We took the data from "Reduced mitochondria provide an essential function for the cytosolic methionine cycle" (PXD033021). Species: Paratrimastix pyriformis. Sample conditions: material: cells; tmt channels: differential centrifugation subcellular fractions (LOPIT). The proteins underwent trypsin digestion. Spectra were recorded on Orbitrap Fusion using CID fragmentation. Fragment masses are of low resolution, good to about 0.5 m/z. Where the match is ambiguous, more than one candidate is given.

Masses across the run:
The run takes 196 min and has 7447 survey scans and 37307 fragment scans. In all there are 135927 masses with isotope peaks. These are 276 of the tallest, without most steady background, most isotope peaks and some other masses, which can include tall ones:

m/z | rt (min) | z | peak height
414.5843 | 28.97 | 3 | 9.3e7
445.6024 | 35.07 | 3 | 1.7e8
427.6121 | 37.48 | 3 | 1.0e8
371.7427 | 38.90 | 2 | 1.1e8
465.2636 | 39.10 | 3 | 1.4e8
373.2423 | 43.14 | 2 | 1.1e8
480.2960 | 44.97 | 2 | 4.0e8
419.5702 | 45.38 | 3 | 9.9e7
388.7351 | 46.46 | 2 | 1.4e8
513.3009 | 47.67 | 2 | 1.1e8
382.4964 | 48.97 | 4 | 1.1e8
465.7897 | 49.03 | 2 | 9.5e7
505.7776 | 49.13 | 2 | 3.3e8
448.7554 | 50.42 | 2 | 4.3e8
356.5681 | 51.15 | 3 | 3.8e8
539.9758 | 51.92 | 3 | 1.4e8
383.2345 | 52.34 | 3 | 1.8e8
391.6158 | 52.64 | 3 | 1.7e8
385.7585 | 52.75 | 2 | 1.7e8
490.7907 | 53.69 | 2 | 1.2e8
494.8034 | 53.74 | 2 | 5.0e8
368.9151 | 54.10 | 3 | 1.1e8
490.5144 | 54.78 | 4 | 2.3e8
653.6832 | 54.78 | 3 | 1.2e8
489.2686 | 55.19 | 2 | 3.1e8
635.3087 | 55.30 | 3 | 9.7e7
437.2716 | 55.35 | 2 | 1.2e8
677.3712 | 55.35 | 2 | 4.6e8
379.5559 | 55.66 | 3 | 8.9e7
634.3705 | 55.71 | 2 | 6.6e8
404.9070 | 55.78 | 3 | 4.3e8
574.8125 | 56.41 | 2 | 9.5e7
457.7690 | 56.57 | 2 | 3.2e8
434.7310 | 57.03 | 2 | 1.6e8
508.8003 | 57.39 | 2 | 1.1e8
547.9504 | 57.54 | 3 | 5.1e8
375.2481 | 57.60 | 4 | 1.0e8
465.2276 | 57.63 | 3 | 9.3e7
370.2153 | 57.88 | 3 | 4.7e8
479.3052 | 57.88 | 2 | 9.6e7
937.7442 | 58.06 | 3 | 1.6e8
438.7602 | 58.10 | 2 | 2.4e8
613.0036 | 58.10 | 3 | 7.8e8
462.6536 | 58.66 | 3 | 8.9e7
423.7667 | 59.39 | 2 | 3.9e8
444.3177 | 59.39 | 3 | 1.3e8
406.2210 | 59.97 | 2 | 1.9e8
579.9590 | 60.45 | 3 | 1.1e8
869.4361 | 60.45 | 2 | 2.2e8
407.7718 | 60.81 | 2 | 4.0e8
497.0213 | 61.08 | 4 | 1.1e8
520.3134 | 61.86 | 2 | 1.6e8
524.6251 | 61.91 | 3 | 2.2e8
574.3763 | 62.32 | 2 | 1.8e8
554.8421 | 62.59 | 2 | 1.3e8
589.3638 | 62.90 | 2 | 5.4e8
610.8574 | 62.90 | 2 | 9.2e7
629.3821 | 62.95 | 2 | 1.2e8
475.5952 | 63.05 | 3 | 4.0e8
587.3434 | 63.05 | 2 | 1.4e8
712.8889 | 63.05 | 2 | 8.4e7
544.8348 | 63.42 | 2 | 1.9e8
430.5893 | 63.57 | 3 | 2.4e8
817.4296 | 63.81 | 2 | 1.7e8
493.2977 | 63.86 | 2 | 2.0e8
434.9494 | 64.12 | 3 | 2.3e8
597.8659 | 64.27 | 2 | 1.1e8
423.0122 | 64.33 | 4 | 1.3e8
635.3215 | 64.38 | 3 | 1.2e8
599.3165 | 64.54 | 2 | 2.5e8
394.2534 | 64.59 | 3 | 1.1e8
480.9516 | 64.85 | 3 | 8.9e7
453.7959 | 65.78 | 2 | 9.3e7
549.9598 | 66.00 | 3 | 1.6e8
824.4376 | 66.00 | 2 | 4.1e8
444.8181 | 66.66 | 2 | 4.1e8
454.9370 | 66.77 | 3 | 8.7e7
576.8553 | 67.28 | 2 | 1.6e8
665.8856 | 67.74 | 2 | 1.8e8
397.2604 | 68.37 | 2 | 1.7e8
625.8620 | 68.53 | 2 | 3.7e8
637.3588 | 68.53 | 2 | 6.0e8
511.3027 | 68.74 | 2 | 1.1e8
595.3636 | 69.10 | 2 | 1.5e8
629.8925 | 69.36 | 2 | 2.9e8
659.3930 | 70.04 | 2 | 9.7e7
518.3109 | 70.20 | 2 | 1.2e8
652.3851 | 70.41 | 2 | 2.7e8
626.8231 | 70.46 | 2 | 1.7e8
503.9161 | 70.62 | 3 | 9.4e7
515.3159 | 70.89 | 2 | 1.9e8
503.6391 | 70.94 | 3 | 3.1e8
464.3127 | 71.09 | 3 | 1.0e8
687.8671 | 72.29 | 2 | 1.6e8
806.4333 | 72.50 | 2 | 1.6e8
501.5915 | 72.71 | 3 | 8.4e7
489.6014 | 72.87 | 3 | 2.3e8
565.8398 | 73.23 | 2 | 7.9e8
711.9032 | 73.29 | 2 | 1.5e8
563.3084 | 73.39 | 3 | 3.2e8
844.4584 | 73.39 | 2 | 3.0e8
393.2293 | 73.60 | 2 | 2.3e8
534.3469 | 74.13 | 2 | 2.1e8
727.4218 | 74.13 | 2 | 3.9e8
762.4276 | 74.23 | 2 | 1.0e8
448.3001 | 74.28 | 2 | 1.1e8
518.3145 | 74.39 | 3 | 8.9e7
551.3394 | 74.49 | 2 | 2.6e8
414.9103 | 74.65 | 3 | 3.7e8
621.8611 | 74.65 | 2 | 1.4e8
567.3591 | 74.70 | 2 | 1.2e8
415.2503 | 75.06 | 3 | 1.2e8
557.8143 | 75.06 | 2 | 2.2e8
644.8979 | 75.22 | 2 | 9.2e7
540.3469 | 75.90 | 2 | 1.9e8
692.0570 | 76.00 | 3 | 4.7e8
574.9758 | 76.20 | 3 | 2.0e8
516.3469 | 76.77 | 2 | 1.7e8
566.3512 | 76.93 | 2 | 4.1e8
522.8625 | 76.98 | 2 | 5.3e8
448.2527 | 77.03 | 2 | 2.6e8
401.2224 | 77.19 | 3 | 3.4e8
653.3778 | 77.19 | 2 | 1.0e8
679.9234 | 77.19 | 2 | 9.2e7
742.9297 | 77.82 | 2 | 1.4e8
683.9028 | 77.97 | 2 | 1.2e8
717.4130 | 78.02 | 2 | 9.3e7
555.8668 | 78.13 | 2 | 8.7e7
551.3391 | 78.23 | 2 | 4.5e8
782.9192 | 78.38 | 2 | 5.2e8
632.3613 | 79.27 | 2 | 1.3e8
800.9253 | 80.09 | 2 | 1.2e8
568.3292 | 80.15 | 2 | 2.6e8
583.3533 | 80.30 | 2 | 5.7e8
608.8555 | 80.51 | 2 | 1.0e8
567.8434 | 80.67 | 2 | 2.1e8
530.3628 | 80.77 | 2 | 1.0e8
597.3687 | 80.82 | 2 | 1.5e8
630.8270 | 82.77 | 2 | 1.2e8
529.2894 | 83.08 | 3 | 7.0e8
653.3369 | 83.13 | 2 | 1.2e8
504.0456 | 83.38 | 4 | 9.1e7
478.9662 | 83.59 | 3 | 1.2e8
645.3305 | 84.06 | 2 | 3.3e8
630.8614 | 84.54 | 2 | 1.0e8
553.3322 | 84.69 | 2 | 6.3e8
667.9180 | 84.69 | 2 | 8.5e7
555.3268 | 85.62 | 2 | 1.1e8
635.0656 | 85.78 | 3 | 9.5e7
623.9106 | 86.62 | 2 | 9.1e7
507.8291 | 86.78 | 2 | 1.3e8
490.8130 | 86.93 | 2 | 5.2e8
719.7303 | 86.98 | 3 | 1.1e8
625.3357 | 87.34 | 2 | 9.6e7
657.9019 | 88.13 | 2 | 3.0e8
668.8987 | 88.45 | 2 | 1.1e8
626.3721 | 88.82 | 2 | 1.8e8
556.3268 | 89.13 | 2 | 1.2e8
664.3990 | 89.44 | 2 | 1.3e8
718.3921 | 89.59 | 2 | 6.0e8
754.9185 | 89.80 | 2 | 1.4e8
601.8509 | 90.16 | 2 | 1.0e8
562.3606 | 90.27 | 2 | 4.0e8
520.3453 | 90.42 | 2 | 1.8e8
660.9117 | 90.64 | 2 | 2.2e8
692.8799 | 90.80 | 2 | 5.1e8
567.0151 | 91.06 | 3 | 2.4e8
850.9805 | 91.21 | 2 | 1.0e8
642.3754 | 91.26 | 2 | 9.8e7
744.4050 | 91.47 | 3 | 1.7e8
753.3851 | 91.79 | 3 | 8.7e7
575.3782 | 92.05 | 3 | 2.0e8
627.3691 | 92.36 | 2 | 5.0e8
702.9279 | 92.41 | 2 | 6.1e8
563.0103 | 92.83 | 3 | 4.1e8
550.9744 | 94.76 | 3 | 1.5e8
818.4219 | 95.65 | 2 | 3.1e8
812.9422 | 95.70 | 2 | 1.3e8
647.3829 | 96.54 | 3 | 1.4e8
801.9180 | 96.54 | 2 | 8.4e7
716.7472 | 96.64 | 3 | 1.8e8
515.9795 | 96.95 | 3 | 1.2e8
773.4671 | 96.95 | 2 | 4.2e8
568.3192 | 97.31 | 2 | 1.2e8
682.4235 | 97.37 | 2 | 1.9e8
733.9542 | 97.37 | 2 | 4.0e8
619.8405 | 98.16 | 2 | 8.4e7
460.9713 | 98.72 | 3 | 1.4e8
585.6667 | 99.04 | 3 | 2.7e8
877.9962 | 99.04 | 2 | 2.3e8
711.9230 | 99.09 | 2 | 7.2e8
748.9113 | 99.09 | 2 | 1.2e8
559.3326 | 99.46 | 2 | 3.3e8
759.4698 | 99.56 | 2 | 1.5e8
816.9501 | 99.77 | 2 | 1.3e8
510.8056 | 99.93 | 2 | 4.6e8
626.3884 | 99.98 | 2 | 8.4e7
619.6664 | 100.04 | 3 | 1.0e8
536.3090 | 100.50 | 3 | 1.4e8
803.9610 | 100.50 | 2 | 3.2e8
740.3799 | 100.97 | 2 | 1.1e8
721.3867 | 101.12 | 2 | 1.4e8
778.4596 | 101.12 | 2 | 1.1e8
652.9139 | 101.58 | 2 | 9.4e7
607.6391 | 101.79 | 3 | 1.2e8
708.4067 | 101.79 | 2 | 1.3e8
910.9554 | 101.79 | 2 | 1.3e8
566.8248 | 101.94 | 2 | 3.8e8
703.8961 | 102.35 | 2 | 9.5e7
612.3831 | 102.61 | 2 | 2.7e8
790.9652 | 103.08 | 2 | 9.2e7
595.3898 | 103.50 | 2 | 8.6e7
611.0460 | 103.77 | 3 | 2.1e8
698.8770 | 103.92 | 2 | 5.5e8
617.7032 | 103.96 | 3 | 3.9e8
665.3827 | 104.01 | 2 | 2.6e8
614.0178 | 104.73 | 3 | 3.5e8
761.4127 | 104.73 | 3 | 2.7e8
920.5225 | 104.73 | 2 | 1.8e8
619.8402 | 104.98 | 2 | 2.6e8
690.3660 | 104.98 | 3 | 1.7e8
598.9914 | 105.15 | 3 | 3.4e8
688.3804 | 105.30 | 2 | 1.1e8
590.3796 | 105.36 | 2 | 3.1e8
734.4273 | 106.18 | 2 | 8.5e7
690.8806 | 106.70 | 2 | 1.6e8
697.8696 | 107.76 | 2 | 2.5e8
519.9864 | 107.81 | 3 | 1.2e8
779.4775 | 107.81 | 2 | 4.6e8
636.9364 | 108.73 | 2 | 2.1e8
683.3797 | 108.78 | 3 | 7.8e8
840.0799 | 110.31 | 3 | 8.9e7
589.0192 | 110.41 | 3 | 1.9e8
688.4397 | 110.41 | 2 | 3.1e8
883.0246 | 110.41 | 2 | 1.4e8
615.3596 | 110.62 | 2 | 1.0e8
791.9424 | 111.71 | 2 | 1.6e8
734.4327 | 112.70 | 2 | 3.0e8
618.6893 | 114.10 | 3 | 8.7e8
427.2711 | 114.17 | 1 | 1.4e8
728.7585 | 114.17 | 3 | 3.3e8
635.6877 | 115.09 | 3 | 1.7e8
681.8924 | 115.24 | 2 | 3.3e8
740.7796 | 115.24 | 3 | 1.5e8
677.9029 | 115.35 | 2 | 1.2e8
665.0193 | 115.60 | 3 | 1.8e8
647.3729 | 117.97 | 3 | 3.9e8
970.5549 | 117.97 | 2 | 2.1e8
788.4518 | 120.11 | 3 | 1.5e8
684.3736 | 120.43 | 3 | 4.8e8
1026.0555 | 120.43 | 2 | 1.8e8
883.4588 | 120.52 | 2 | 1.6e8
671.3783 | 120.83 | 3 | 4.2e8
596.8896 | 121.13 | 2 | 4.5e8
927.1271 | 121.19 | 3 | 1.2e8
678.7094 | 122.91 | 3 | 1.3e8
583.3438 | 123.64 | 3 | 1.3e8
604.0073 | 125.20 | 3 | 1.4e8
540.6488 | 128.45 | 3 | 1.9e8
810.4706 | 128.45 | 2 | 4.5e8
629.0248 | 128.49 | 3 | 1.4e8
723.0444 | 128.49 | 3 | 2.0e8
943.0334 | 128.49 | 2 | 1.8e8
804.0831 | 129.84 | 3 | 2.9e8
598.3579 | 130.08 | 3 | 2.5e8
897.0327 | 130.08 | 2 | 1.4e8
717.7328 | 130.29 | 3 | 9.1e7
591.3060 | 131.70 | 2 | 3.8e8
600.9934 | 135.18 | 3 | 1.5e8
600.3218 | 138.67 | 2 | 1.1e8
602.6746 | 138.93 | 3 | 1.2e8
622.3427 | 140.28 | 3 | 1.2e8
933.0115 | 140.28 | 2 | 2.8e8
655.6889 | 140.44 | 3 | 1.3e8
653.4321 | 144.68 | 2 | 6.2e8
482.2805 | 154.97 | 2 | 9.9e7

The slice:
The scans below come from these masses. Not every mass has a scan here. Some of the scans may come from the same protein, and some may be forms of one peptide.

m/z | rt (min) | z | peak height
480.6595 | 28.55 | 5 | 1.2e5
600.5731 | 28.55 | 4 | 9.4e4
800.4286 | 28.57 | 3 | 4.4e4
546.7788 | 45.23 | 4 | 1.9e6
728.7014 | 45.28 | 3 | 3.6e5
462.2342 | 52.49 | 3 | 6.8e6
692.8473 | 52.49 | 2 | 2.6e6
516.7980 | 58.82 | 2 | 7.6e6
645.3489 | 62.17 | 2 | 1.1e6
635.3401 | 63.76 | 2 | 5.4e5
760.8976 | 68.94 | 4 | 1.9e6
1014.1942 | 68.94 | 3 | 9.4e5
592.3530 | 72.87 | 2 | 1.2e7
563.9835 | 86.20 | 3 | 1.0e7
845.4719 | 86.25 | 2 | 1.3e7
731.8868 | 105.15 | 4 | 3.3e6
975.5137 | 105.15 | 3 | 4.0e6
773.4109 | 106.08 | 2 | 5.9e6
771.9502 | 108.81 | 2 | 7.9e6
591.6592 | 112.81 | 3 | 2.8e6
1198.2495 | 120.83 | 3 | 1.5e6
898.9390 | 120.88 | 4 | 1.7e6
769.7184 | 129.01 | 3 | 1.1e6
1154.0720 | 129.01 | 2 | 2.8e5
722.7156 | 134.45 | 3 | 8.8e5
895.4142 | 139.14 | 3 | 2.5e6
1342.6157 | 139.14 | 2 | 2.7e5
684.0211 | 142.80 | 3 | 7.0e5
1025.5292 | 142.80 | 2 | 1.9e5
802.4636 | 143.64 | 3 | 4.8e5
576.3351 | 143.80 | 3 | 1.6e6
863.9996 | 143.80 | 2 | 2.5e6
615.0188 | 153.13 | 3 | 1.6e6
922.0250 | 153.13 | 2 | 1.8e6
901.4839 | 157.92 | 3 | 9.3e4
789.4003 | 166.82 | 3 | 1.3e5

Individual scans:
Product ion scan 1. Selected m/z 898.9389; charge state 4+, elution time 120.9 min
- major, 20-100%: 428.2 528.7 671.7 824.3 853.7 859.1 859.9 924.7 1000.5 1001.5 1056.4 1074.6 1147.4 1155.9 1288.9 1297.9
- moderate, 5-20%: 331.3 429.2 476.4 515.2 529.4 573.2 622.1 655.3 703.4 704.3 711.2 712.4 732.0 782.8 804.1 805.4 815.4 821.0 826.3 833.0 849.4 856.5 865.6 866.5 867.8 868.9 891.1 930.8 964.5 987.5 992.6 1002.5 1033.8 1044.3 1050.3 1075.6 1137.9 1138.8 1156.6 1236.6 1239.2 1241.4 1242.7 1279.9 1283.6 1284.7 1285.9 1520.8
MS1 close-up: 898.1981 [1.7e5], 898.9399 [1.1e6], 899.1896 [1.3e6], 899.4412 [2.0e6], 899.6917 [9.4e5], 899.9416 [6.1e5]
Matches:
1) (tmt)-GPSLAGSSTSPAYGTTSLNSDEPSVPVTTSSPPSQ: good
Protein: Niemann-Pick type protein 1B (PAPYR_1949, A0ABQ8UVJ2)
Peak identities: 331.3 = y3, 428.2 = y4, 429.2 = y4 M+1, 515.2 = y5, 622.1 = b12^2+, 655.3 = b5, 703.4 = y7, 704.3 = y7 M+1, 712.4 = b6, 732.0 = b14^2+, 833.0 = b16^2+, 987.5 = b9, 1000.5 = y10, 1001.5 = y10 M+1, 1033.8 = b20^2+, 1056.4 = b10-H2O, 1074.6 = b10, 1075.6 = b10 M+1, 1155.9 = b22^2+, 1242.7 = b12, 1283.6 = y13, 1284.7 = y13 M+1

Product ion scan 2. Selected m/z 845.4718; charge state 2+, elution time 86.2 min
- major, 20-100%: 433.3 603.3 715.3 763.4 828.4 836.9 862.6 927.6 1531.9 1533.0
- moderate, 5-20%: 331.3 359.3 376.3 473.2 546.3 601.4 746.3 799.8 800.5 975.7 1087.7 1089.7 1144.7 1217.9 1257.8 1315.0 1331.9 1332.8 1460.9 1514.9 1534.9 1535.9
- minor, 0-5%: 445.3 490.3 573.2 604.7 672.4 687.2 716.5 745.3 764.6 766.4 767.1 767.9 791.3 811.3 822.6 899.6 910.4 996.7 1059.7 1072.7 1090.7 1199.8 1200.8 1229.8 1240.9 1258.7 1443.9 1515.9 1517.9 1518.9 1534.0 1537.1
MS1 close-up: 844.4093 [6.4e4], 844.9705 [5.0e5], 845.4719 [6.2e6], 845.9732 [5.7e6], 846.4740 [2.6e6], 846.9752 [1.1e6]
Matches:
1) (tmt)-ENQNLVC(cam)GLGK(tmt): firm
Protein: Niemann-Pick type protein 1B (PAPYR_1949, A0ABQ8UVJ2)
Peak identities: 331.3 = a1, 359.3 = b1, 376.3 = y1, 433.3 = y2, 445.3 = a2, 473.2 = b2, 546.3 = y3, 573.2 = a3, 601.4 = b3, 603.3 = y4, 715.3 = b4, 716.5 = b4 M+1, 746.3 = y5-NH3, 763.4 = y5, 764.6 = y5 M+1, 800.5 = a5, 828.4 = b5, 836.9 = precursor-H2O^2+, 862.6 = y6, 899.6 = a6, 910.4 = b6-NH3, 927.6 = b6, 975.7 = y7, 1059.7 = a7, 1072.7 = y8-NH3, 1087.7 = b7, 1089.7 = y8, 1090.7 = y8 M+1, 1144.7 = b8, 1199.8 = y9-H2O, 1200.8 = y9-NH3, 1217.9 = y9, 1229.8 = a9, 1257.8 = b9, 1258.7 = b9 M+1, 1331.9 = y10, 1332.8 = y10 M+1

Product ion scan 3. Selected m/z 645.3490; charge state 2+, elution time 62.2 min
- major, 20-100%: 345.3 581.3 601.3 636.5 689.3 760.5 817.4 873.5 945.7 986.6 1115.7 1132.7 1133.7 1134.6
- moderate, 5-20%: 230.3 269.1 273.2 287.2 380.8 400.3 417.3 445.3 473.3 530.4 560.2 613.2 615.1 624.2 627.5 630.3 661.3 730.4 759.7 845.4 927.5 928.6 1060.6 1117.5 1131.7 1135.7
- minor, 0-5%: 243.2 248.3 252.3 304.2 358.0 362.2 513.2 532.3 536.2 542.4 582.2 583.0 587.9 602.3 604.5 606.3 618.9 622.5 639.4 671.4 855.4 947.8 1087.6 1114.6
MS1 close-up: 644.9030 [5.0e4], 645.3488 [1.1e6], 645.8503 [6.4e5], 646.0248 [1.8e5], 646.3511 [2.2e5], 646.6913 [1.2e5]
Matches:
1) (tmt)-DQSEALIER: firm
Protein: Cilia- and flagella-associated protein 61 (PAPYR_197, A0ABQ8UVQ4)
Peak identities: 287.2 = y2-NH3, 304.2 = y2, 345.3 = b1, 417.3 = y3, 445.3 = a2, 473.3 = b2, 530.4 = y4, 532.3 = a3, 542.4 = b3-H2O, 560.2 = b3, 601.3 = y5, 602.3 = y5 M+1, 636.5 = precursor-H2O^2+, 671.4 = b4-H2O, 689.3 = b4, 730.4 = y6, 760.5 = b5, 817.4 = y7, 855.4 = b6-H2O, 873.5 = b6, 927.5 = y8-H2O, 928.6 = y8-NH3, 945.7 = y8, 986.6 = b7, 1115.7 = b8

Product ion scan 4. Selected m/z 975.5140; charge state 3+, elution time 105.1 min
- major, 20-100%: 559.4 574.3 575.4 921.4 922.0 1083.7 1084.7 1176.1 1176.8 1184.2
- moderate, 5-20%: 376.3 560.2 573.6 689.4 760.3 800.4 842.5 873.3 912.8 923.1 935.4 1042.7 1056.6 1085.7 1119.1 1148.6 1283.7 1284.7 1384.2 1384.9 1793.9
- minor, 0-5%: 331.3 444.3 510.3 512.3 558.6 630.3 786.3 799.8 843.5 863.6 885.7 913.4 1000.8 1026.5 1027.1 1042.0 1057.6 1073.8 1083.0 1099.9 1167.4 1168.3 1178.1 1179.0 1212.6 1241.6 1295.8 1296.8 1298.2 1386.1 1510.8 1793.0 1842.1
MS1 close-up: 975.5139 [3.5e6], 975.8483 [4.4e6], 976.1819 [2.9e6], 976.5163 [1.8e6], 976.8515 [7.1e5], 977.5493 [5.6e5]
Matches:
1) (tmt)-TIDAPDVDREQEQDPLLADPTK(tmt): firm
Protein: Niemann-Pick type protein 1B (PAPYR_1949, A0ABQ8UVJ2)
Peak identities: 331.3 = b1, 376.3 = y1, 444.3 = b2, 559.4 = b3, 560.2 = b3 M+1, 574.3 = y3, 575.4 = y3 M+1, 630.3 = b4, 689.4 = y4, 842.5 = b6, 843.5 = b6 M+1, 921.4 = b14^2+, 935.4 = y14^2+, 1026.5 = b16^2+, 1042.0 = y16^2+, 1056.6 = b8, 1057.6 = b8 M+1, 1083.7 = y8, 1084.7 = y8 M+1, 1176.1 = b19^2+, 1212.6 = b9

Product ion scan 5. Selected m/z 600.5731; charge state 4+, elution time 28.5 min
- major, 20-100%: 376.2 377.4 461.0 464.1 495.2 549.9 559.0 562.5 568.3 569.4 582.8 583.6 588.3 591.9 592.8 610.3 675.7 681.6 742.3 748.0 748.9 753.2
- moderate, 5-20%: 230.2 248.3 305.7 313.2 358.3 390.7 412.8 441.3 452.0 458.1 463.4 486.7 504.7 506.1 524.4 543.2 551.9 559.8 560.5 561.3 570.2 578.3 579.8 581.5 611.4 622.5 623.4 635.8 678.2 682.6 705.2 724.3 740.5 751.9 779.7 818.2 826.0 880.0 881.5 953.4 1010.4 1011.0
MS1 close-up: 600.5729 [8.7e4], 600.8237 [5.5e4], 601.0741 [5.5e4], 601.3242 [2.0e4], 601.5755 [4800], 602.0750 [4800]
Matches:
1) (tmt)-GAHEEAGEQQGRPGRPHK(tmt): firm
Protein: Clusterin-associated protein 1 (PAPYR_6152, A0ABQ8UN78)
Peak identities: 248.3 = b3^2+, 358.3 = b2 or y1-H2O, 376.2 = y1, 377.4 = b5^2+, 441.3 = b7^2+, 461.0 = y6^2+, 464.1 = y10^3+, 495.2 = b3, 549.9 = y13^3+, 610.3 = y3, 611.4 = y3 M+1, 681.6 = y16^3+, 705.2 = y17^3+, 740.5 = b12^2+, 753.2 = b5, 881.5 = b7, 953.4 = y15^2+, 1010.4 = b8

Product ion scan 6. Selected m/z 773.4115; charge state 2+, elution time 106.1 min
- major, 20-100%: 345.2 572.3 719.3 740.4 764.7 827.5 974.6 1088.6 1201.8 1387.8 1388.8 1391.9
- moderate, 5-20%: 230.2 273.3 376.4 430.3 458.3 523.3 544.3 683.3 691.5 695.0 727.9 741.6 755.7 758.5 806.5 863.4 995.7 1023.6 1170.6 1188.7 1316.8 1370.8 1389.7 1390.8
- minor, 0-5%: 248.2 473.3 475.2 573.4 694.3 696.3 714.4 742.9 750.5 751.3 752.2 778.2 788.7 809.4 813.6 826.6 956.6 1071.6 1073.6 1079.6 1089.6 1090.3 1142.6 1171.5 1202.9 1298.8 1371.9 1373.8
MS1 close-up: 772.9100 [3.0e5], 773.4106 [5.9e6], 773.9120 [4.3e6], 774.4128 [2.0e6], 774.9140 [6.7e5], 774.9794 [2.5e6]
Matches:
1) (tmt)-DLNFSGC(cam)FK(tmt): firm
Protein: Ras-related protein Rab-32 (PAPYR_10759, A0ABQ8U575)
Peak identities: 345.2 = b1, 376.4 = y1, 430.3 = a2, 458.3 = b2, 523.3 = y2, 544.3 = a3, 572.3 = b3, 573.4 = b3 M+1, 683.3 = y3, 691.5 = a4, 719.3 = b4, 740.4 = y4, 741.6 = y4 M+1, 764.7 = precursor-H2O^2+, 806.5 = b5, 809.4 = y5-H2O, 827.5 = y5, 863.4 = b6, 956.6 = y6-H2O, 974.6 = y6, 1023.6 = b7, 1071.6 = y7-NH3, 1088.6 = y7, 1089.6 = y7 M+1, 1142.6 = a8, 1170.6 = b8, 1171.5 = b8 M+1, 1201.8 = y8, 1202.9 = y8 M+1

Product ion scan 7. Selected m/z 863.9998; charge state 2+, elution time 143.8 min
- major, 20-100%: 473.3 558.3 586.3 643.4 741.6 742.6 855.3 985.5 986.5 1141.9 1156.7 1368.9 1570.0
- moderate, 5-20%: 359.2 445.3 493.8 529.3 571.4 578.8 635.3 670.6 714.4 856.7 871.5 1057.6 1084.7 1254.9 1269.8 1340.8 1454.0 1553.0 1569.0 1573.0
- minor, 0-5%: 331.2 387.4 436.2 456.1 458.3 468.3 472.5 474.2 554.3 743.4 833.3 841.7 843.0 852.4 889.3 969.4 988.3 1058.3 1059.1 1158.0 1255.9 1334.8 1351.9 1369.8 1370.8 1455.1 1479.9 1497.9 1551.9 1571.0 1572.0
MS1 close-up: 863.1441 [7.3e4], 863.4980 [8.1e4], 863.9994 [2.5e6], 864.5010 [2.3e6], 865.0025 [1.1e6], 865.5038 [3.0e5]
Matches:
1) (tmt)-ENIGVEDAVLALVR: firm
Protein: Ras-related protein Rab-32 (PAPYR_10759, A0ABQ8U575)
Peak identities: 331.2 = a1, 359.2 = b1, 387.4 = y3, 445.3 = a2, 458.3 = y4, 473.3 = b2, 474.2 = b2 M+1, 558.3 = a3, 586.3 = b3, 643.4 = b4, 670.6 = y6, 714.4 = a5, 741.6 = y7, 855.3 = precursor-H2O^2+, 856.7 = y8, 871.5 = b6, 985.5 = y9, 986.5 = b7, 1057.6 = b8, 1084.7 = y10, 1141.9 = y11, 1156.7 = b9, 1254.9 = y12, 1255.9 = y12 M+1, 1269.8 = b10, 1340.8 = b11, 1351.9 = y13-NH3, 1368.9 = y13, 1369.8 = y13 M+1, 1454.0 = b12, 1455.1 = b12 M+1, 1553.0 = b13

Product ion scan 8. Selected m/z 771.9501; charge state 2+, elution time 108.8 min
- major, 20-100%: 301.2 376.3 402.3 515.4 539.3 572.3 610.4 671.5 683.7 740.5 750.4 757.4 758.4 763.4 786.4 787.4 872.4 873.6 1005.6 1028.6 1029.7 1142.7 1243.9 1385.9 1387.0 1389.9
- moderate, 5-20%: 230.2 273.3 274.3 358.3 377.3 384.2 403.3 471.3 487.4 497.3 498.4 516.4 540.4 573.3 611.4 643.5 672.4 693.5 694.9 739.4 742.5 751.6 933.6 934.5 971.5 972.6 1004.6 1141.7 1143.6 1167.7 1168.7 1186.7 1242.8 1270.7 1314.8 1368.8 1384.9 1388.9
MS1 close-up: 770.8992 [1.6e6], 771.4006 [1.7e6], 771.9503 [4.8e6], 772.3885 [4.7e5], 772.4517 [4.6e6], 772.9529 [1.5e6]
Matches:
1) (tmt)-ATIGVDFAYK(tmt): firm
Protein: Ras-related protein Rab-32 (PAPYR_10759, A0ABQ8U575)
Peak identities: 273.3 = a1, 301.2 = b1, 358.3 = y1-H2O, 376.3 = y1, 377.3 = y1 M+1, 384.2 = b2-H2O, 402.3 = b2, 403.3 = b2 M+1, 487.4 = a3, 497.3 = b3-H2O, 515.4 = b3, 516.4 = b3 M+1, 539.3 = y2, 540.4 = y2 M+1, 572.3 = b4, 573.3 = b4 M+1, 610.4 = y3, 611.4 = y3 M+1, 643.5 = a5, 671.5 = b5, 672.4 = b5 M+1, 739.4 = y4-H2O, 757.4 = y4, 786.4 = b6, 872.4 = y5, 933.6 = b7, 971.5 = y6, 1004.6 = b8, 1028.6 = y7, 1141.7 = y8, 1167.7 = b9, 1242.8 = y9

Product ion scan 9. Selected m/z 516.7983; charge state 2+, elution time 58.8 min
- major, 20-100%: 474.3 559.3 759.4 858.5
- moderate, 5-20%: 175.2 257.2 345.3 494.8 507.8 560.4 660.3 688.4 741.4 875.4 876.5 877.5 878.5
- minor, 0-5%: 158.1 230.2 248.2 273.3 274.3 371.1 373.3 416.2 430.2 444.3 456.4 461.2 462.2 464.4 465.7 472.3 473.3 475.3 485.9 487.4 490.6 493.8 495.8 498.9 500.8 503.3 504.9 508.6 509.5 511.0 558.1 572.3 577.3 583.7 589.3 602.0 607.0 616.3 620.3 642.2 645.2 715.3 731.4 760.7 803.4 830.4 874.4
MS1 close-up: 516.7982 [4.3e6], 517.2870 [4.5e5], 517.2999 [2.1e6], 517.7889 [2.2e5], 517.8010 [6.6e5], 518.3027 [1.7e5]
Matches:
1) (tmt)-DVDTVVR: good
Protein: Sperm-associated antigen 6 (PAPYR_1428, A0ABQ8USW8)
Peak identities: 158.1 = y1-NH3, 175.2 = y1, 257.2 = y2-NH3, 345.3 = b1, 416.2 = a2, 444.3 = b2, 456.4 = y4-H2O, 474.3 = y4, 475.3 = y4 M+1, 507.8 = precursor-H2O^2+, 559.3 = b3, 560.4 = b3 M+1, 589.3 = y5, 660.3 = b4, 688.4 = y6, 741.4 = b5-H2O, 759.4 = b5, 858.5 = b6

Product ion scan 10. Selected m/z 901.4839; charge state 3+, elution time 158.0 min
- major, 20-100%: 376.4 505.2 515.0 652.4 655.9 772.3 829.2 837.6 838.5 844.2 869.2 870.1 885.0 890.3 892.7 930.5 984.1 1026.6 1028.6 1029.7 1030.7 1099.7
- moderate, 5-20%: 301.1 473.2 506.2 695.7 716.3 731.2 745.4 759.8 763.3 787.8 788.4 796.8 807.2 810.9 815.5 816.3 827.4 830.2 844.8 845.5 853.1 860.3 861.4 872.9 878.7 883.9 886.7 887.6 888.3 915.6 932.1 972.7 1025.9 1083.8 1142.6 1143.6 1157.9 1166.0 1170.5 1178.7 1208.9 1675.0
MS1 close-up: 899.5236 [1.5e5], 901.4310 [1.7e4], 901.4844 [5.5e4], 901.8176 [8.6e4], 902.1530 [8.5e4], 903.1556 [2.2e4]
Matches:
1) (tmt)-GLDQ(deam)SIALPQGSYIVDYFEK(tmt): good
Protein: Niemann-Pick type protein 1B (PAPYR_1949, A0ABQ8UVJ2)
Peak identities: 376.4 = y1, 505.2 = y2, 652.4 = y3, 655.9 = b11^2+, 815.5 = y4, 827.4 = b6-NH3, 837.6 = b14^2+, 844.2 = b6, 915.6 = b7, 930.5 = y5, 1028.6 = b8, 1099.7 = b18^2+, 1142.6 = y7, 1208.9 = y19^2+, 1675.0 = y12

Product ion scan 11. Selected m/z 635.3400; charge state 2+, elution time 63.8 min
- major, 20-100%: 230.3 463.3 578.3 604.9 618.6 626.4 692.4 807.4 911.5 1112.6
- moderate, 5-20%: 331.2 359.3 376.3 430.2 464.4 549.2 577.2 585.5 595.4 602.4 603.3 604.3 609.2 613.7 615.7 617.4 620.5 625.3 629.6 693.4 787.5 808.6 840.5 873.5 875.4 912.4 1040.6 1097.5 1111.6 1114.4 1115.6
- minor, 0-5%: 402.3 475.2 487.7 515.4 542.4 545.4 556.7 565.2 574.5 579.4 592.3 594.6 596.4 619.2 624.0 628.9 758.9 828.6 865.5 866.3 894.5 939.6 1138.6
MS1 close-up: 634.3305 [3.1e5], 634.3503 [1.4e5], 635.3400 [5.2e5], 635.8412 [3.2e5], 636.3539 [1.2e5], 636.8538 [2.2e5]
Matches:
1) (tmt)-EAFDDSK(tmt): firm
Protein: Niemann-Pick type protein 1B (PAPYR_1949, A0ABQ8UVJ2)
Peak identities: 331.2 = a1, 359.3 = b1, 376.3 = y1, 402.3 = a2, 430.2 = b2, 463.3 = y2, 464.4 = y2 M+1, 577.2 = b3, 578.3 = y3, 579.4 = y3 M+1, 626.4 = precursor-H2O^2+, 692.4 = b4, 693.4 = y4, 807.4 = b5, 840.5 = y5, 911.5 = y6, 912.4 = y6 M+1

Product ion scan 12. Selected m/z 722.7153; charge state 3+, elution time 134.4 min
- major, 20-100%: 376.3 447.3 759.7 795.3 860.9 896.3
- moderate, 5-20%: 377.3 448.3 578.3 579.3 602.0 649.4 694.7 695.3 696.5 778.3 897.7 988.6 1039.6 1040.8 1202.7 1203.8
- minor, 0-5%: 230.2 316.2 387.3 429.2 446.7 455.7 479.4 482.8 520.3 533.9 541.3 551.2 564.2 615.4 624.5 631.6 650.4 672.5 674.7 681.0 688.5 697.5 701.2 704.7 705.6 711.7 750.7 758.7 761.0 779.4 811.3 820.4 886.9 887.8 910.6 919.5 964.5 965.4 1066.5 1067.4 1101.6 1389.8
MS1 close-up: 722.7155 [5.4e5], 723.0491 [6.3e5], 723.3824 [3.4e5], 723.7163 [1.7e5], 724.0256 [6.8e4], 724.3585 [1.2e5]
Matches:
1) (tmt)-VGGPGVDVEYWEAMAK(tmt): firm
Protein: Splicing factor Cactin (PAPYR_9748, A0ABQ8UEU6)
Peak identities: 376.3 = y1, 377.3 = y1 M+1, 447.3 = y2, 448.3 = y2 M+1, 482.8 = y6^2+, 520.3 = b9^2+, 578.3 = y3, 579.3 = y3 M+1, 602.0 = b10^2+, 649.4 = y4, 650.4 = y4 M+1, 695.3 = b11^2+, 696.5 = b6, 697.5 = b6 M+1, 759.7 = b12^2+, 778.3 = y5, 779.4 = y5 M+1, 795.3 = b13^2+, 811.3 = b7, 860.9 = b14^2+, 896.3 = b15^2+, 910.6 = b8, 919.5 = y15^2+, 964.5 = y6, 1039.6 = b9, 1040.8 = b9 M+1, 1202.7 = b10, 1203.8 = b10 M+1

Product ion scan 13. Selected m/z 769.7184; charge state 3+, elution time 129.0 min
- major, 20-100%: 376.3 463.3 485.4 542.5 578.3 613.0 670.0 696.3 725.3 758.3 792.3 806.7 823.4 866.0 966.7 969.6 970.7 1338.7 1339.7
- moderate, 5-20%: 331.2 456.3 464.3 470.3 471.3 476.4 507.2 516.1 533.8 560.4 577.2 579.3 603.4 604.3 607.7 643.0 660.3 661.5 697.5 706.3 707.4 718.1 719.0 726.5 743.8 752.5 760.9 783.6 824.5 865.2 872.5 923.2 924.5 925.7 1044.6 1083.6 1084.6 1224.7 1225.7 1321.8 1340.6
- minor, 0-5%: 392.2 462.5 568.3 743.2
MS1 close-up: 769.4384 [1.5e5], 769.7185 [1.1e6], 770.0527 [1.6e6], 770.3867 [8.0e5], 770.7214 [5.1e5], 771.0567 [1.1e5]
Matches:
1) (tmt)-EMLGYTNDANPFFDSK(tmt): firm
Protein: Splicing factor Cactin (PAPYR_9748, A0ABQ8UEU6)
Peak identities: 331.2 = a1, 376.3 = y1, 463.3 = y2, 464.3 = y2 M+1, 485.4 = y6^2+, 542.5 = y7^2+, 560.4 = y3-H2O, 568.3 = b8-H2O^2+, 577.2 = b8^2+, 578.3 = y3, 579.3 = y3 M+1, 603.4 = b3, 604.3 = b3 M+1, 613.0 = b9^2+, 660.3 = b4, 670.0 = b10^2+, 725.3 = y4, 726.5 = y4 M+1, 743.2 = y11^2+, 792.3 = b12^2+, 823.4 = b5, 872.5 = y5, 923.2 = b14^2+, 924.5 = b6, 966.7 = b15^2+ or y15-NH3^2+, 969.6 = y6, 1083.6 = y7, 1084.6 = y7 M+1, 1224.7 = b9, 1338.7 = b10, 1339.7 = b10 M+1

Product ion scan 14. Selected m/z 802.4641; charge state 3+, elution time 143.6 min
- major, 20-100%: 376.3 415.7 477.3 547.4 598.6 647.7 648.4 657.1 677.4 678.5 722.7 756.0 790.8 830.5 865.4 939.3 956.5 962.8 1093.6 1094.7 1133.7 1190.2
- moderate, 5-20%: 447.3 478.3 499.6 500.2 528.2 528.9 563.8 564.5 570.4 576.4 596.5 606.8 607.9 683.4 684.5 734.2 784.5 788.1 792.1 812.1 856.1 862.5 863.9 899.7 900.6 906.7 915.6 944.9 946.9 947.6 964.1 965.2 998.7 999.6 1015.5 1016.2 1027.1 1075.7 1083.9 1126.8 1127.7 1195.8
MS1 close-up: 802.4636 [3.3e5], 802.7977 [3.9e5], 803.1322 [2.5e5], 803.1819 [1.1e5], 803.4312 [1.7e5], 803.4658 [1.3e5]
Matches:
1) (tmt)-VAVALTDVGASVMN(deam)GITVTK(tmt): good
Protein: Niemann-Pick type protein 1B (PAPYR_1949, A0ABQ8UVJ2)
Peak identities: 376.3 = y1, 477.3 = y2, 478.3 = y2 M+1, 547.4 = y8^2+, 563.8 = b10^2+, 570.4 = b4, 576.4 = y3, 598.6 = b11-H2O^2+, 657.1 = b12^2+, 677.4 = y4, 678.5 = y4 M+1, 683.4 = b5, 722.7 = b13^2+, 784.5 = b6, 830.5 = y6-NH3, 856.1 = b16-H2O^2+, 865.4 = b16^2+, 899.7 = b7, 900.6 = b7 M+1, 906.7 = b17-H2O^2+, 915.6 = b17^2+, 998.7 = b8, 999.6 = b8 M+1, 1015.5 = b19^2+, 1093.6 = y8, 1094.7 = y8 M+1, 1126.8 = b10, 1195.8 = b11-H2O

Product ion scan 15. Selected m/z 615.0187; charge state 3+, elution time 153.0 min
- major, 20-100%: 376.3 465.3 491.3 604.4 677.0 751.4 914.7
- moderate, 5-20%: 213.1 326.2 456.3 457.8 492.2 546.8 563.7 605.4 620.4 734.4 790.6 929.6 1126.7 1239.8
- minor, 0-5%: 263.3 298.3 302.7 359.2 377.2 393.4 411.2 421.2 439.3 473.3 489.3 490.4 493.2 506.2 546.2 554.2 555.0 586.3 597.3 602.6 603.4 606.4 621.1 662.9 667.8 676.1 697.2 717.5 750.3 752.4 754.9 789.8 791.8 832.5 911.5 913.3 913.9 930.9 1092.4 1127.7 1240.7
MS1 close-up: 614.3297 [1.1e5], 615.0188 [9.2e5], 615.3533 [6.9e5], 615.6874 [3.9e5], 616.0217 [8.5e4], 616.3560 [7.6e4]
Matches:
1) (tmt)-FNIFYPDLIDK(tmt): firm
Protein: Splicing factor Cactin (PAPYR_9748, A0ABQ8UEU6)
Peak identities: 376.3 = y1, 456.3 = y6-H2O^2+, 457.8 = b5^2+, 465.3 = y6^2+, 491.3 = y2 or b2, 546.8 = y7^2+, 563.7 = b7^2+, 604.4 = y3 or b3, 620.4 = y8^2+ or b8^2+, 677.0 = y9^2+ or b9^2+, 717.5 = y4, 751.4 = b4, 752.4 = b4 M+1, 832.5 = y5, 914.7 = b5, 929.6 = y6, 1126.7 = b7, 1127.7 = b7 M+1, 1239.8 = y8 or b8

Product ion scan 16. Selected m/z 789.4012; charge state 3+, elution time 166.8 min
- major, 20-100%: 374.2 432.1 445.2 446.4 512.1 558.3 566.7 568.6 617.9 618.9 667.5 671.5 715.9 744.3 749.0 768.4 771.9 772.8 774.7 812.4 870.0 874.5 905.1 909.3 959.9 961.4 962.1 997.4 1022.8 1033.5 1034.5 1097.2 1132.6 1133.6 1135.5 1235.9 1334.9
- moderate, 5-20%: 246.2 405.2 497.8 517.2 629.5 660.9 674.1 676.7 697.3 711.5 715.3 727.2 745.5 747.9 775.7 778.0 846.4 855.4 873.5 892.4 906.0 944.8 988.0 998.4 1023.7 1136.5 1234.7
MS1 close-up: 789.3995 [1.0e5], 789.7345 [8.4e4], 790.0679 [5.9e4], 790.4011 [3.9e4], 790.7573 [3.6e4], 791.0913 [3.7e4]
Matches:
1) (tmt)-EFWQAMLVVC(cam)EDAIAQAR: firm
Protein: Splicing factor Cactin (PAPYR_9748, A0ABQ8UEU6)
Peak identities: 246.2 = y2, 374.2 = y3, 445.2 = y4, 517.2 = y9^2+, 558.3 = y5, 566.7 = y10^2+, 617.9 = b8^2+, 629.5 = y6, 667.5 = b9^2+, 744.3 = y7, 855.4 = y8-H2O, 873.5 = y8, 905.1 = b13^2+, 961.4 = b14^2+, 988.0 = b15-H2O^2+, 997.4 = b15^2+, 1033.5 = y9, 1132.6 = y10, 1133.6 = y10 M+1, 1135.5 = b7, 1136.5 = b7 M+1, 1234.7 = b8

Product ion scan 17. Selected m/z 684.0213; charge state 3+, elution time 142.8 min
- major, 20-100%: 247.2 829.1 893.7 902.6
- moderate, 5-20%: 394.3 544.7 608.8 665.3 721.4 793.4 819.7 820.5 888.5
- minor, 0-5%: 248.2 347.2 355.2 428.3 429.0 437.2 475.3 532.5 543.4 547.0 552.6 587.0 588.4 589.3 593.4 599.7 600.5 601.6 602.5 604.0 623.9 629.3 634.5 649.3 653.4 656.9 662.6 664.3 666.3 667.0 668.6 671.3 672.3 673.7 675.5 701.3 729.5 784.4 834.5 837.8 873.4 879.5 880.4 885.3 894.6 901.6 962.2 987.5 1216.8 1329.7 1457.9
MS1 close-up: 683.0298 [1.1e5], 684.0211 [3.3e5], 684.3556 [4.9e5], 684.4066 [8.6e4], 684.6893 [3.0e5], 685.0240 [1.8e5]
Matches:
1) (tmt)-SQVDTLNTQIQQAFPM: good
Protein: Niemann-Pick type protein 1B (PAPYR_1949, A0ABQ8UVJ2)
Peak identities: 247.2 = y2, 394.3 = y3, 428.3 = b2-NH3, 544.7 = b8^2+ or b3, 593.4 = y5, 665.3 = b10^2+, 721.4 = y6, 729.5 = b11^2+, 793.4 = b12^2+, 829.1 = b13^2+, 834.5 = y7, 873.4 = b6, 893.7 = b14-H2O^2+, 902.6 = b14^2+, 987.5 = b7, 1216.8 = b9, 1329.7 = b10, 1457.9 = b11

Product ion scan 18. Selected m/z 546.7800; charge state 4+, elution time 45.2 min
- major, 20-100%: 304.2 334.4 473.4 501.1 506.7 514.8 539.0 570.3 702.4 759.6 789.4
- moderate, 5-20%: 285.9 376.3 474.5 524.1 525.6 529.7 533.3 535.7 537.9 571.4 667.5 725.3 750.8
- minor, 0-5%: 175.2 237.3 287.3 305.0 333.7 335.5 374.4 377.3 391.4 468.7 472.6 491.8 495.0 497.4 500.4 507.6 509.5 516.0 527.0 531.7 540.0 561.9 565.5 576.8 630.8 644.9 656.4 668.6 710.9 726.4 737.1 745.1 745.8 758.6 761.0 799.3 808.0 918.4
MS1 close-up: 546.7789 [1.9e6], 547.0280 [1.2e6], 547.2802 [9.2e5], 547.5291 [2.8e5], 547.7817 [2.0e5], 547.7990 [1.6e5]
Matches:
1) (tmt)-YNQTHYDHDNPPPK(tmt): firm
Protein: Splicing factor Cactin (PAPYR_9748, A0ABQ8UEU6)
Peak identities: 237.3 = y2^2+, 285.9 = y3^2+, 334.4 = y4^2+, 376.3 = y1, 377.3 = y1 M+1, 391.4 = y5^2+, 473.4 = y2, 474.5 = y2 M+1, 506.7 = b10^3+, 539.0 = b11^3+, 570.3 = y3, 571.4 = y3 M+1, 644.9 = b8^2+, 667.5 = y4, 668.6 = y4 M+1, 702.4 = b9^2+, 725.3 = y10^2+, 750.8 = b10-H2O^2+ or b10-NH3^2+, 759.6 = b10^2+, 808.0 = b11^2+

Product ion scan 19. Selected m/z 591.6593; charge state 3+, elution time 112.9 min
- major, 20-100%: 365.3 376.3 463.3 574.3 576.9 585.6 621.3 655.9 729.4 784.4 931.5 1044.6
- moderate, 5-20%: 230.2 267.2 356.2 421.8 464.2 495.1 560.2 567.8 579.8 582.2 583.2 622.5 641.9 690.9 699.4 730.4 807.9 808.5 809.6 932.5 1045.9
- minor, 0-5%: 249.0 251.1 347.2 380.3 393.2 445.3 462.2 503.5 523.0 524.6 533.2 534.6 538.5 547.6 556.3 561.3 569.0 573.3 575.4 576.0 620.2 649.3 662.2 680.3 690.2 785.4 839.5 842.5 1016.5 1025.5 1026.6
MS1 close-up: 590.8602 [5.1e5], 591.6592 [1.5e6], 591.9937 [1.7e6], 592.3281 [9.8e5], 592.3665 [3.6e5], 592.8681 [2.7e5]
Matches:
1) (tmt)-YLDYFLHESK(tmt): firm
Protein: Niemann-Pick type protein 1B (PAPYR_1949, A0ABQ8UVJ2)
Peak identities: 365.3 = a1, 376.3 = y1, 393.2 = b1, 421.8 = y5^2+, 445.3 = y2-H2O, 463.3 = y2, 464.2 = y2 M+1, 523.0 = b6^2+, 567.8 = y7-H2O^2+, 574.3 = y3-H2O, 576.9 = y7^2+, 582.2 = b7-H2O^2+, 585.6 = precursor-H2O^3+, 621.3 = b3, 622.5 = b3 M+1, 655.9 = b8^2+, 699.4 = b9^2+, 729.4 = y4, 730.4 = y4 M+1, 784.4 = b4, 785.4 = b4 M+1, 842.5 = y5, 931.5 = b5, 932.5 = b5 M+1, 1026.6 = b6-H2O, 1044.6 = b6

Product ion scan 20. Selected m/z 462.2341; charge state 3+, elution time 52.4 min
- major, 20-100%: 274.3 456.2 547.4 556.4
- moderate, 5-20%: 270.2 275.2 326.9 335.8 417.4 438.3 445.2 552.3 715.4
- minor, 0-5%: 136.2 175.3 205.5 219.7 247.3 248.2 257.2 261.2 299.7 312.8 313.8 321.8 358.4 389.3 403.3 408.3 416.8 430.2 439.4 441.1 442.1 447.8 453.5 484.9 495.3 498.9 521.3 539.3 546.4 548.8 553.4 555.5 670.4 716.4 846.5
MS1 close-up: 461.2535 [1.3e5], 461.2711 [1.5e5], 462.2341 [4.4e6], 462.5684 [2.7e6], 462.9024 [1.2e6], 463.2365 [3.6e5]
Matches:
1) (tmt)-AHTMYYDVR: firm
Protein: Niemann-Pick type protein 1B (PAPYR_1949, A0ABQ8UVJ2)
Peak identities: 175.3 = y1, 270.2 = b3^2+, 274.3 = y2, 326.9 = b4-H2O^2+, 335.8 = b4^2+, 417.4 = b5^2+, 438.3 = b2, 439.4 = b2 M+1, 456.2 = precursor-H2O^3+, 498.9 = b6^2+, 539.3 = b3, 547.4 = b7-H2O^2+, 552.3 = y4, 553.4 = y4 M+1, 556.4 = b7^2+, 670.4 = b4, 715.4 = y5, 716.4 = y5 M+1, 846.5 = y6

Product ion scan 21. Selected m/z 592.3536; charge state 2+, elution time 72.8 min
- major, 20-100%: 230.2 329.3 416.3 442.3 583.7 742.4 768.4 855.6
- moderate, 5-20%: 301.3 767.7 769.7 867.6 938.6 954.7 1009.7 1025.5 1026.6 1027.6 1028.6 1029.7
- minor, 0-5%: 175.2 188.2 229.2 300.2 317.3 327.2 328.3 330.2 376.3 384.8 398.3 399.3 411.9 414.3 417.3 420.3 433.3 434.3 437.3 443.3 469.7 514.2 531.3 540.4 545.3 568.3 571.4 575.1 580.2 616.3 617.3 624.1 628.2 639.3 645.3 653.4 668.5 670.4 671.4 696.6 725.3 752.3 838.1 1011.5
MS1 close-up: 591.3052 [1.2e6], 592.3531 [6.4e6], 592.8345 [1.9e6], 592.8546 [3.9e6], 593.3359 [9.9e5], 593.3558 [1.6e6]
Matches:
1) (tmt)-VLPNDVAAR: firm
Protein: Sperm-associated antigen 6 (PAPYR_1428, A0ABQ8USW8)
Peak identities: 175.2 = y1, 229.2 = y2-NH3, 300.2 = y3-NH3, 301.3 = a1, 317.3 = y3, 329.3 = b1, 399.3 = y4-NH3, 414.3 = a2, 416.3 = y4, 417.3 = y4 M+1, 442.3 = b2, 443.3 = b2 M+1, 583.7 = precursor-H2O^2+, 653.4 = b4, 742.4 = y7, 768.4 = b5, 855.6 = y8, 867.6 = b6, 938.6 = b7, 1009.7 = b8

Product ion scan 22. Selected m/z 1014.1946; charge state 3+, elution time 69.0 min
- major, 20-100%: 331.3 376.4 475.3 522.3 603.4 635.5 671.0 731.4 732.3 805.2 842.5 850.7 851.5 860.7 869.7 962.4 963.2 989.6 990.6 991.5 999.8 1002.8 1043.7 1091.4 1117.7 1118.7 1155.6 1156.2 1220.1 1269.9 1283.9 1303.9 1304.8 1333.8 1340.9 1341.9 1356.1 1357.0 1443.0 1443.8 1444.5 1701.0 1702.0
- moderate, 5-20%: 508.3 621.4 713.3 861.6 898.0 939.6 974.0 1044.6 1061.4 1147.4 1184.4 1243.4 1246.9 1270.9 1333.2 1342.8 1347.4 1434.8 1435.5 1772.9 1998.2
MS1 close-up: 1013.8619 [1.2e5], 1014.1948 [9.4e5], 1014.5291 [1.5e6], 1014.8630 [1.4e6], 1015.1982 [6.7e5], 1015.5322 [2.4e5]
Matches:
1) (tmt)-TPEK(tmt)EPEAPGNEGEGAEEGAQVK(tmt): firm
Protein: Uncharacterized protein (PAPYR_2668, A0ABQ8UU16)
Peak identities: 331.3 = b1, 376.4 = y1, 475.3 = y2, 522.3 = b5^2+, 603.4 = y3, 635.5 = b7^2+, 671.0 = b8^2+, 731.4 = y5, 732.3 = y5 M+1, 805.2 = b11^2+, 860.7 = y6, 861.6 = y6 M+1, 869.7 = b12^2+, 898.0 = b13^2+, 962.4 = b14^2+, 989.6 = y7, 990.6 = y7 M+1, 999.8 = y18^2+, 1043.7 = b5, 1044.6 = b5 M+1, 1091.4 = b17^2+, 1117.7 = y9, 1118.7 = y9 M+1, 1155.6 = b18^2+, 1184.4 = b19^2+, 1246.9 = y10, 1269.9 = b7, 1270.9 = b7 M+1, 1283.9 = b21^2+, 1303.9 = y11, 1304.8 = y11 M+1, 1333.2 = b22^2+, 1340.9 = b8, 1341.9 = b8 M+1, 1356.1 = y22^2+, 1701.0 = y15, 1702.0 = y15 M+1, 1998.2 = y18

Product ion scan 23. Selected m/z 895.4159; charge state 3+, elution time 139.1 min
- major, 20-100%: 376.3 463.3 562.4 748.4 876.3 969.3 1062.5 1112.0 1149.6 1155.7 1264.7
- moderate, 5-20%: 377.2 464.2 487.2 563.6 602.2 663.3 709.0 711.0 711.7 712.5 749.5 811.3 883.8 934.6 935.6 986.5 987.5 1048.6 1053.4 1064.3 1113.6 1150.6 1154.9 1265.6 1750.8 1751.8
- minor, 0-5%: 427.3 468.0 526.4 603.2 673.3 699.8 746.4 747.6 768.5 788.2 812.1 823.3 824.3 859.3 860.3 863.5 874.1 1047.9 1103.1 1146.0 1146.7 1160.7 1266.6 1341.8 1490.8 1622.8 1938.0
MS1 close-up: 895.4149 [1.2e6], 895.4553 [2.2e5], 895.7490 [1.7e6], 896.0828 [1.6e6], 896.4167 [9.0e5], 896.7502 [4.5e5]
Matches:
1) (tmt)-SC(cam)SVC(cam)YYDPEMEWWVSK(tmt): firm
Protein: Arp2/3 complex 41 kDa subunit (PAPYR_2099, A0ABQ8USK1)
Peak identities: 376.3 = y1, 377.2 = y1 M+1, 463.3 = y2, 464.2 = y2 M+1, 468.0 = y5^2+, 562.4 = y3, 663.3 = b4, 711.0 = y9^2+, 748.4 = y4, 749.5 = y4 M+1, 768.5 = y10^2+, 811.3 = b11^2+, 823.3 = b5, 824.3 = b5 M+1, 876.3 = b12^2+, 934.6 = y5, 935.6 = y5 M+1, 969.3 = b13^2+, 986.5 = b6, 1146.0 = b16-H2O^2+, 1149.6 = b7, 1150.6 = b7 M+1, 1154.9 = b16^2+, 1264.7 = b8, 1265.6 = b8 M+1, 1750.8 = b12, 1751.8 = b12 M+1

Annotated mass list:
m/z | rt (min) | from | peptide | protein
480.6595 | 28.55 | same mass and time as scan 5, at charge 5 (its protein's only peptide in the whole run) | (tmt)-GAHEEAGEQQGRPGRPHK(tmt) | Clusterin-associated protein 1 (A0ABQ8UN78) (rests on one peptide)
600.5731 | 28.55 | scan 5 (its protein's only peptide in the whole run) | (tmt)-GAHEEAGEQQGRPGRPHK(tmt) | Clusterin-associated protein 1 (A0ABQ8UN78) (rests on one peptide)
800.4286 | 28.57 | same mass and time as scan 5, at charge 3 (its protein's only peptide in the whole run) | (tmt)-GAHEEAGEQQGRPGRPHK(tmt) | Clusterin-associated protein 1 (A0ABQ8UN78) (rests on one peptide)
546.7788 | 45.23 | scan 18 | (tmt)-YNQTHYDHDNPPPK(tmt) | Splicing factor Cactin (A0ABQ8UEU6)
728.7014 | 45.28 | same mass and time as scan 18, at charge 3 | (tmt)-YNQTHYDHDNPPPK(tmt) | Splicing factor Cactin (A0ABQ8UEU6)
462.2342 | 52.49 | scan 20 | (tmt)-AHTMYYDVR | Niemann-Pick type protein 1B (A0ABQ8UVJ2)
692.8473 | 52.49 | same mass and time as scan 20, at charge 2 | (tmt)-AHTMYYDVR | Niemann-Pick type protein 1B (A0ABQ8UVJ2)
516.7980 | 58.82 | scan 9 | (tmt)-DVDTVVR | Sperm-associated antigen 6 (A0ABQ8USW8)
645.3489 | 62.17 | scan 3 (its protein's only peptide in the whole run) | (tmt)-DQSEALIER | Cilia- and flagella-associated protein 61 (A0ABQ8UVQ4) (rests on one peptide)
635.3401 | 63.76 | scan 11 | (tmt)-EAFDDSK(tmt) | Niemann-Pick type protein 1B (A0ABQ8UVJ2)
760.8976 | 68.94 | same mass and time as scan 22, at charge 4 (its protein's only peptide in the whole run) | (tmt)-TPEK(tmt)EPEAPGNEGEGAEEGAQVK(tmt) | Uncharacterized protein (A0ABQ8UU16) (rests on one peptide)
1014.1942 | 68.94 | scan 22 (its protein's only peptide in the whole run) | (tmt)-TPEK(tmt)EPEAPGNEGEGAEEGAQVK(tmt) | Uncharacterized protein (A0ABQ8UU16) (rests on one peptide)
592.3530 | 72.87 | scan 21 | (tmt)-VLPNDVAAR | Sperm-associated antigen 6 (A0ABQ8USW8)
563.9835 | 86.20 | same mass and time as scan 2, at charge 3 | (tmt)-ENQNLVC(cam)GLGK(tmt) | Niemann-Pick type protein 1B (A0ABQ8UVJ2)
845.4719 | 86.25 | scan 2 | (tmt)-ENQNLVC(cam)GLGK(tmt) | Niemann-Pick type protein 1B (A0ABQ8UVJ2)
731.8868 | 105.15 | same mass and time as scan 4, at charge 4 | (tmt)-TIDAPDVDREQEQDPLLADPTK(tmt) | Niemann-Pick type protein 1B (A0ABQ8UVJ2)
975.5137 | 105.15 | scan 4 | (tmt)-TIDAPDVDREQEQDPLLADPTK(tmt) | Niemann-Pick type protein 1B (A0ABQ8UVJ2)
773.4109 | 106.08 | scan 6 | (tmt)-DLNFSGC(cam)FK(tmt) | Ras-related protein Rab-32 (A0ABQ8U575)
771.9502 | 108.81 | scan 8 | (tmt)-ATIGVDFAYK(tmt) | Ras-related protein Rab-32 (A0ABQ8U575)
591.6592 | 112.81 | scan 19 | (tmt)-YLDYFLHESK(tmt) | Niemann-Pick type protein 1B (A0ABQ8UVJ2)
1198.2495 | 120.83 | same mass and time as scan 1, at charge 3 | (tmt)-GPSLAGSSTSPAYGTTSLNSDEPSVPVTTSSPPSQ | Niemann-Pick type protein 1B (A0ABQ8UVJ2)
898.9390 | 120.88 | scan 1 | (tmt)-GPSLAGSSTSPAYGTTSLNSDEPSVPVTTSSPPSQ | Niemann-Pick type protein 1B (A0ABQ8UVJ2)
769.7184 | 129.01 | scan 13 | (tmt)-EMLGYTNDANPFFDSK(tmt) | Splicing factor Cactin (A0ABQ8UEU6)
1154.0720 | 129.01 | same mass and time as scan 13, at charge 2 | (tmt)-EMLGYTNDANPFFDSK(tmt) | Splicing factor Cactin (A0ABQ8UEU6)
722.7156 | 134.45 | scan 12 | (tmt)-VGGPGVDVEYWEAMAK(tmt) | Splicing factor Cactin (A0ABQ8UEU6)
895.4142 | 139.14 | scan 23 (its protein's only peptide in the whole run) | (tmt)-SC(cam)SVC(cam)YYDPEMEWWVSK(tmt) | Arp2/3 complex 41 kDa subunit (A0ABQ8USK1) (rests on one peptide)
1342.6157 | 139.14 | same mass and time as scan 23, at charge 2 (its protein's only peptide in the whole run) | (tmt)-SC(cam)SVC(cam)YYDPEMEWWVSK(tmt) | Arp2/3 complex 41 kDa subunit (A0ABQ8USK1) (rests on one peptide)
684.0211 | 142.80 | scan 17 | (tmt)-SQVDTLNTQIQQAFPM | Niemann-Pick type protein 1B (A0ABQ8UVJ2)
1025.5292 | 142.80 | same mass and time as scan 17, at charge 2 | (tmt)-SQVDTLNTQIQQAFPM | Niemann-Pick type protein 1B (A0ABQ8UVJ2)
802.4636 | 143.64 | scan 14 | (tmt)-VAVALTDVGASVMN(deam)GITVTK(tmt) | Niemann-Pick type protein 1B (A0ABQ8UVJ2)
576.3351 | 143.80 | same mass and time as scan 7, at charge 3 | (tmt)-ENIGVEDAVLALVR | Ras-related protein Rab-32 (A0ABQ8U575)
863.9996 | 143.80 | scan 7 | (tmt)-ENIGVEDAVLALVR | Ras-related protein Rab-32 (A0ABQ8U575)
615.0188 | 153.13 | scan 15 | (tmt)-FNIFYPDLIDK(tmt) | Splicing factor Cactin (A0ABQ8UEU6)
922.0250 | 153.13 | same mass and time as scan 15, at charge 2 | (tmt)-FNIFYPDLIDK(tmt) | Splicing factor Cactin (A0ABQ8UEU6)
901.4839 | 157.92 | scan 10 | (tmt)-GLDQ(deam)SIALPQGSYIVDYFEK(tmt) | Niemann-Pick type protein 1B (A0ABQ8UVJ2)
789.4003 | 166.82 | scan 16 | (tmt)-EFWQAMLVVC(cam)EDAIAQAR | Splicing factor Cactin (A0ABQ8UEU6)

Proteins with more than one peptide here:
- Scans 1, 2, 4, 10, 11, 14, 17, 19 and 20: 9 peptides of Niemann-Pick type protein 1B (PAPYR_1949, A0ABQ8UVJ2). These scans cover residues 74-89, 202-210, 307-313, 802-823, 877-896, 920-930, 1020-1029, 1203-1222 and 1283-1317 of its 1317 residues.
- Scans 6, 7 and 8: 3 peptides of Ras-related protein Rab-32 (PAPYR_10759, A0ABQ8U575). These scans cover residues 44-53, 143-151 and 156-169 of its 298 residues.
- Scans 9 and 21: 2 peptides of Sperm-associated antigen 6 (PAPYR_1428, A0ABQ8USW8). These scans cover residues 261-267 and 438-446 of its 506 residues.
- Scans 12, 13, 15, 16 and 18: 5 peptides of Splicing factor Cactin (PAPYR_9748, A0ABQ8UEU6). These scans cover residues 45-60, 251-268, 325-340, 533-546 and 553-563 of its 633 residues.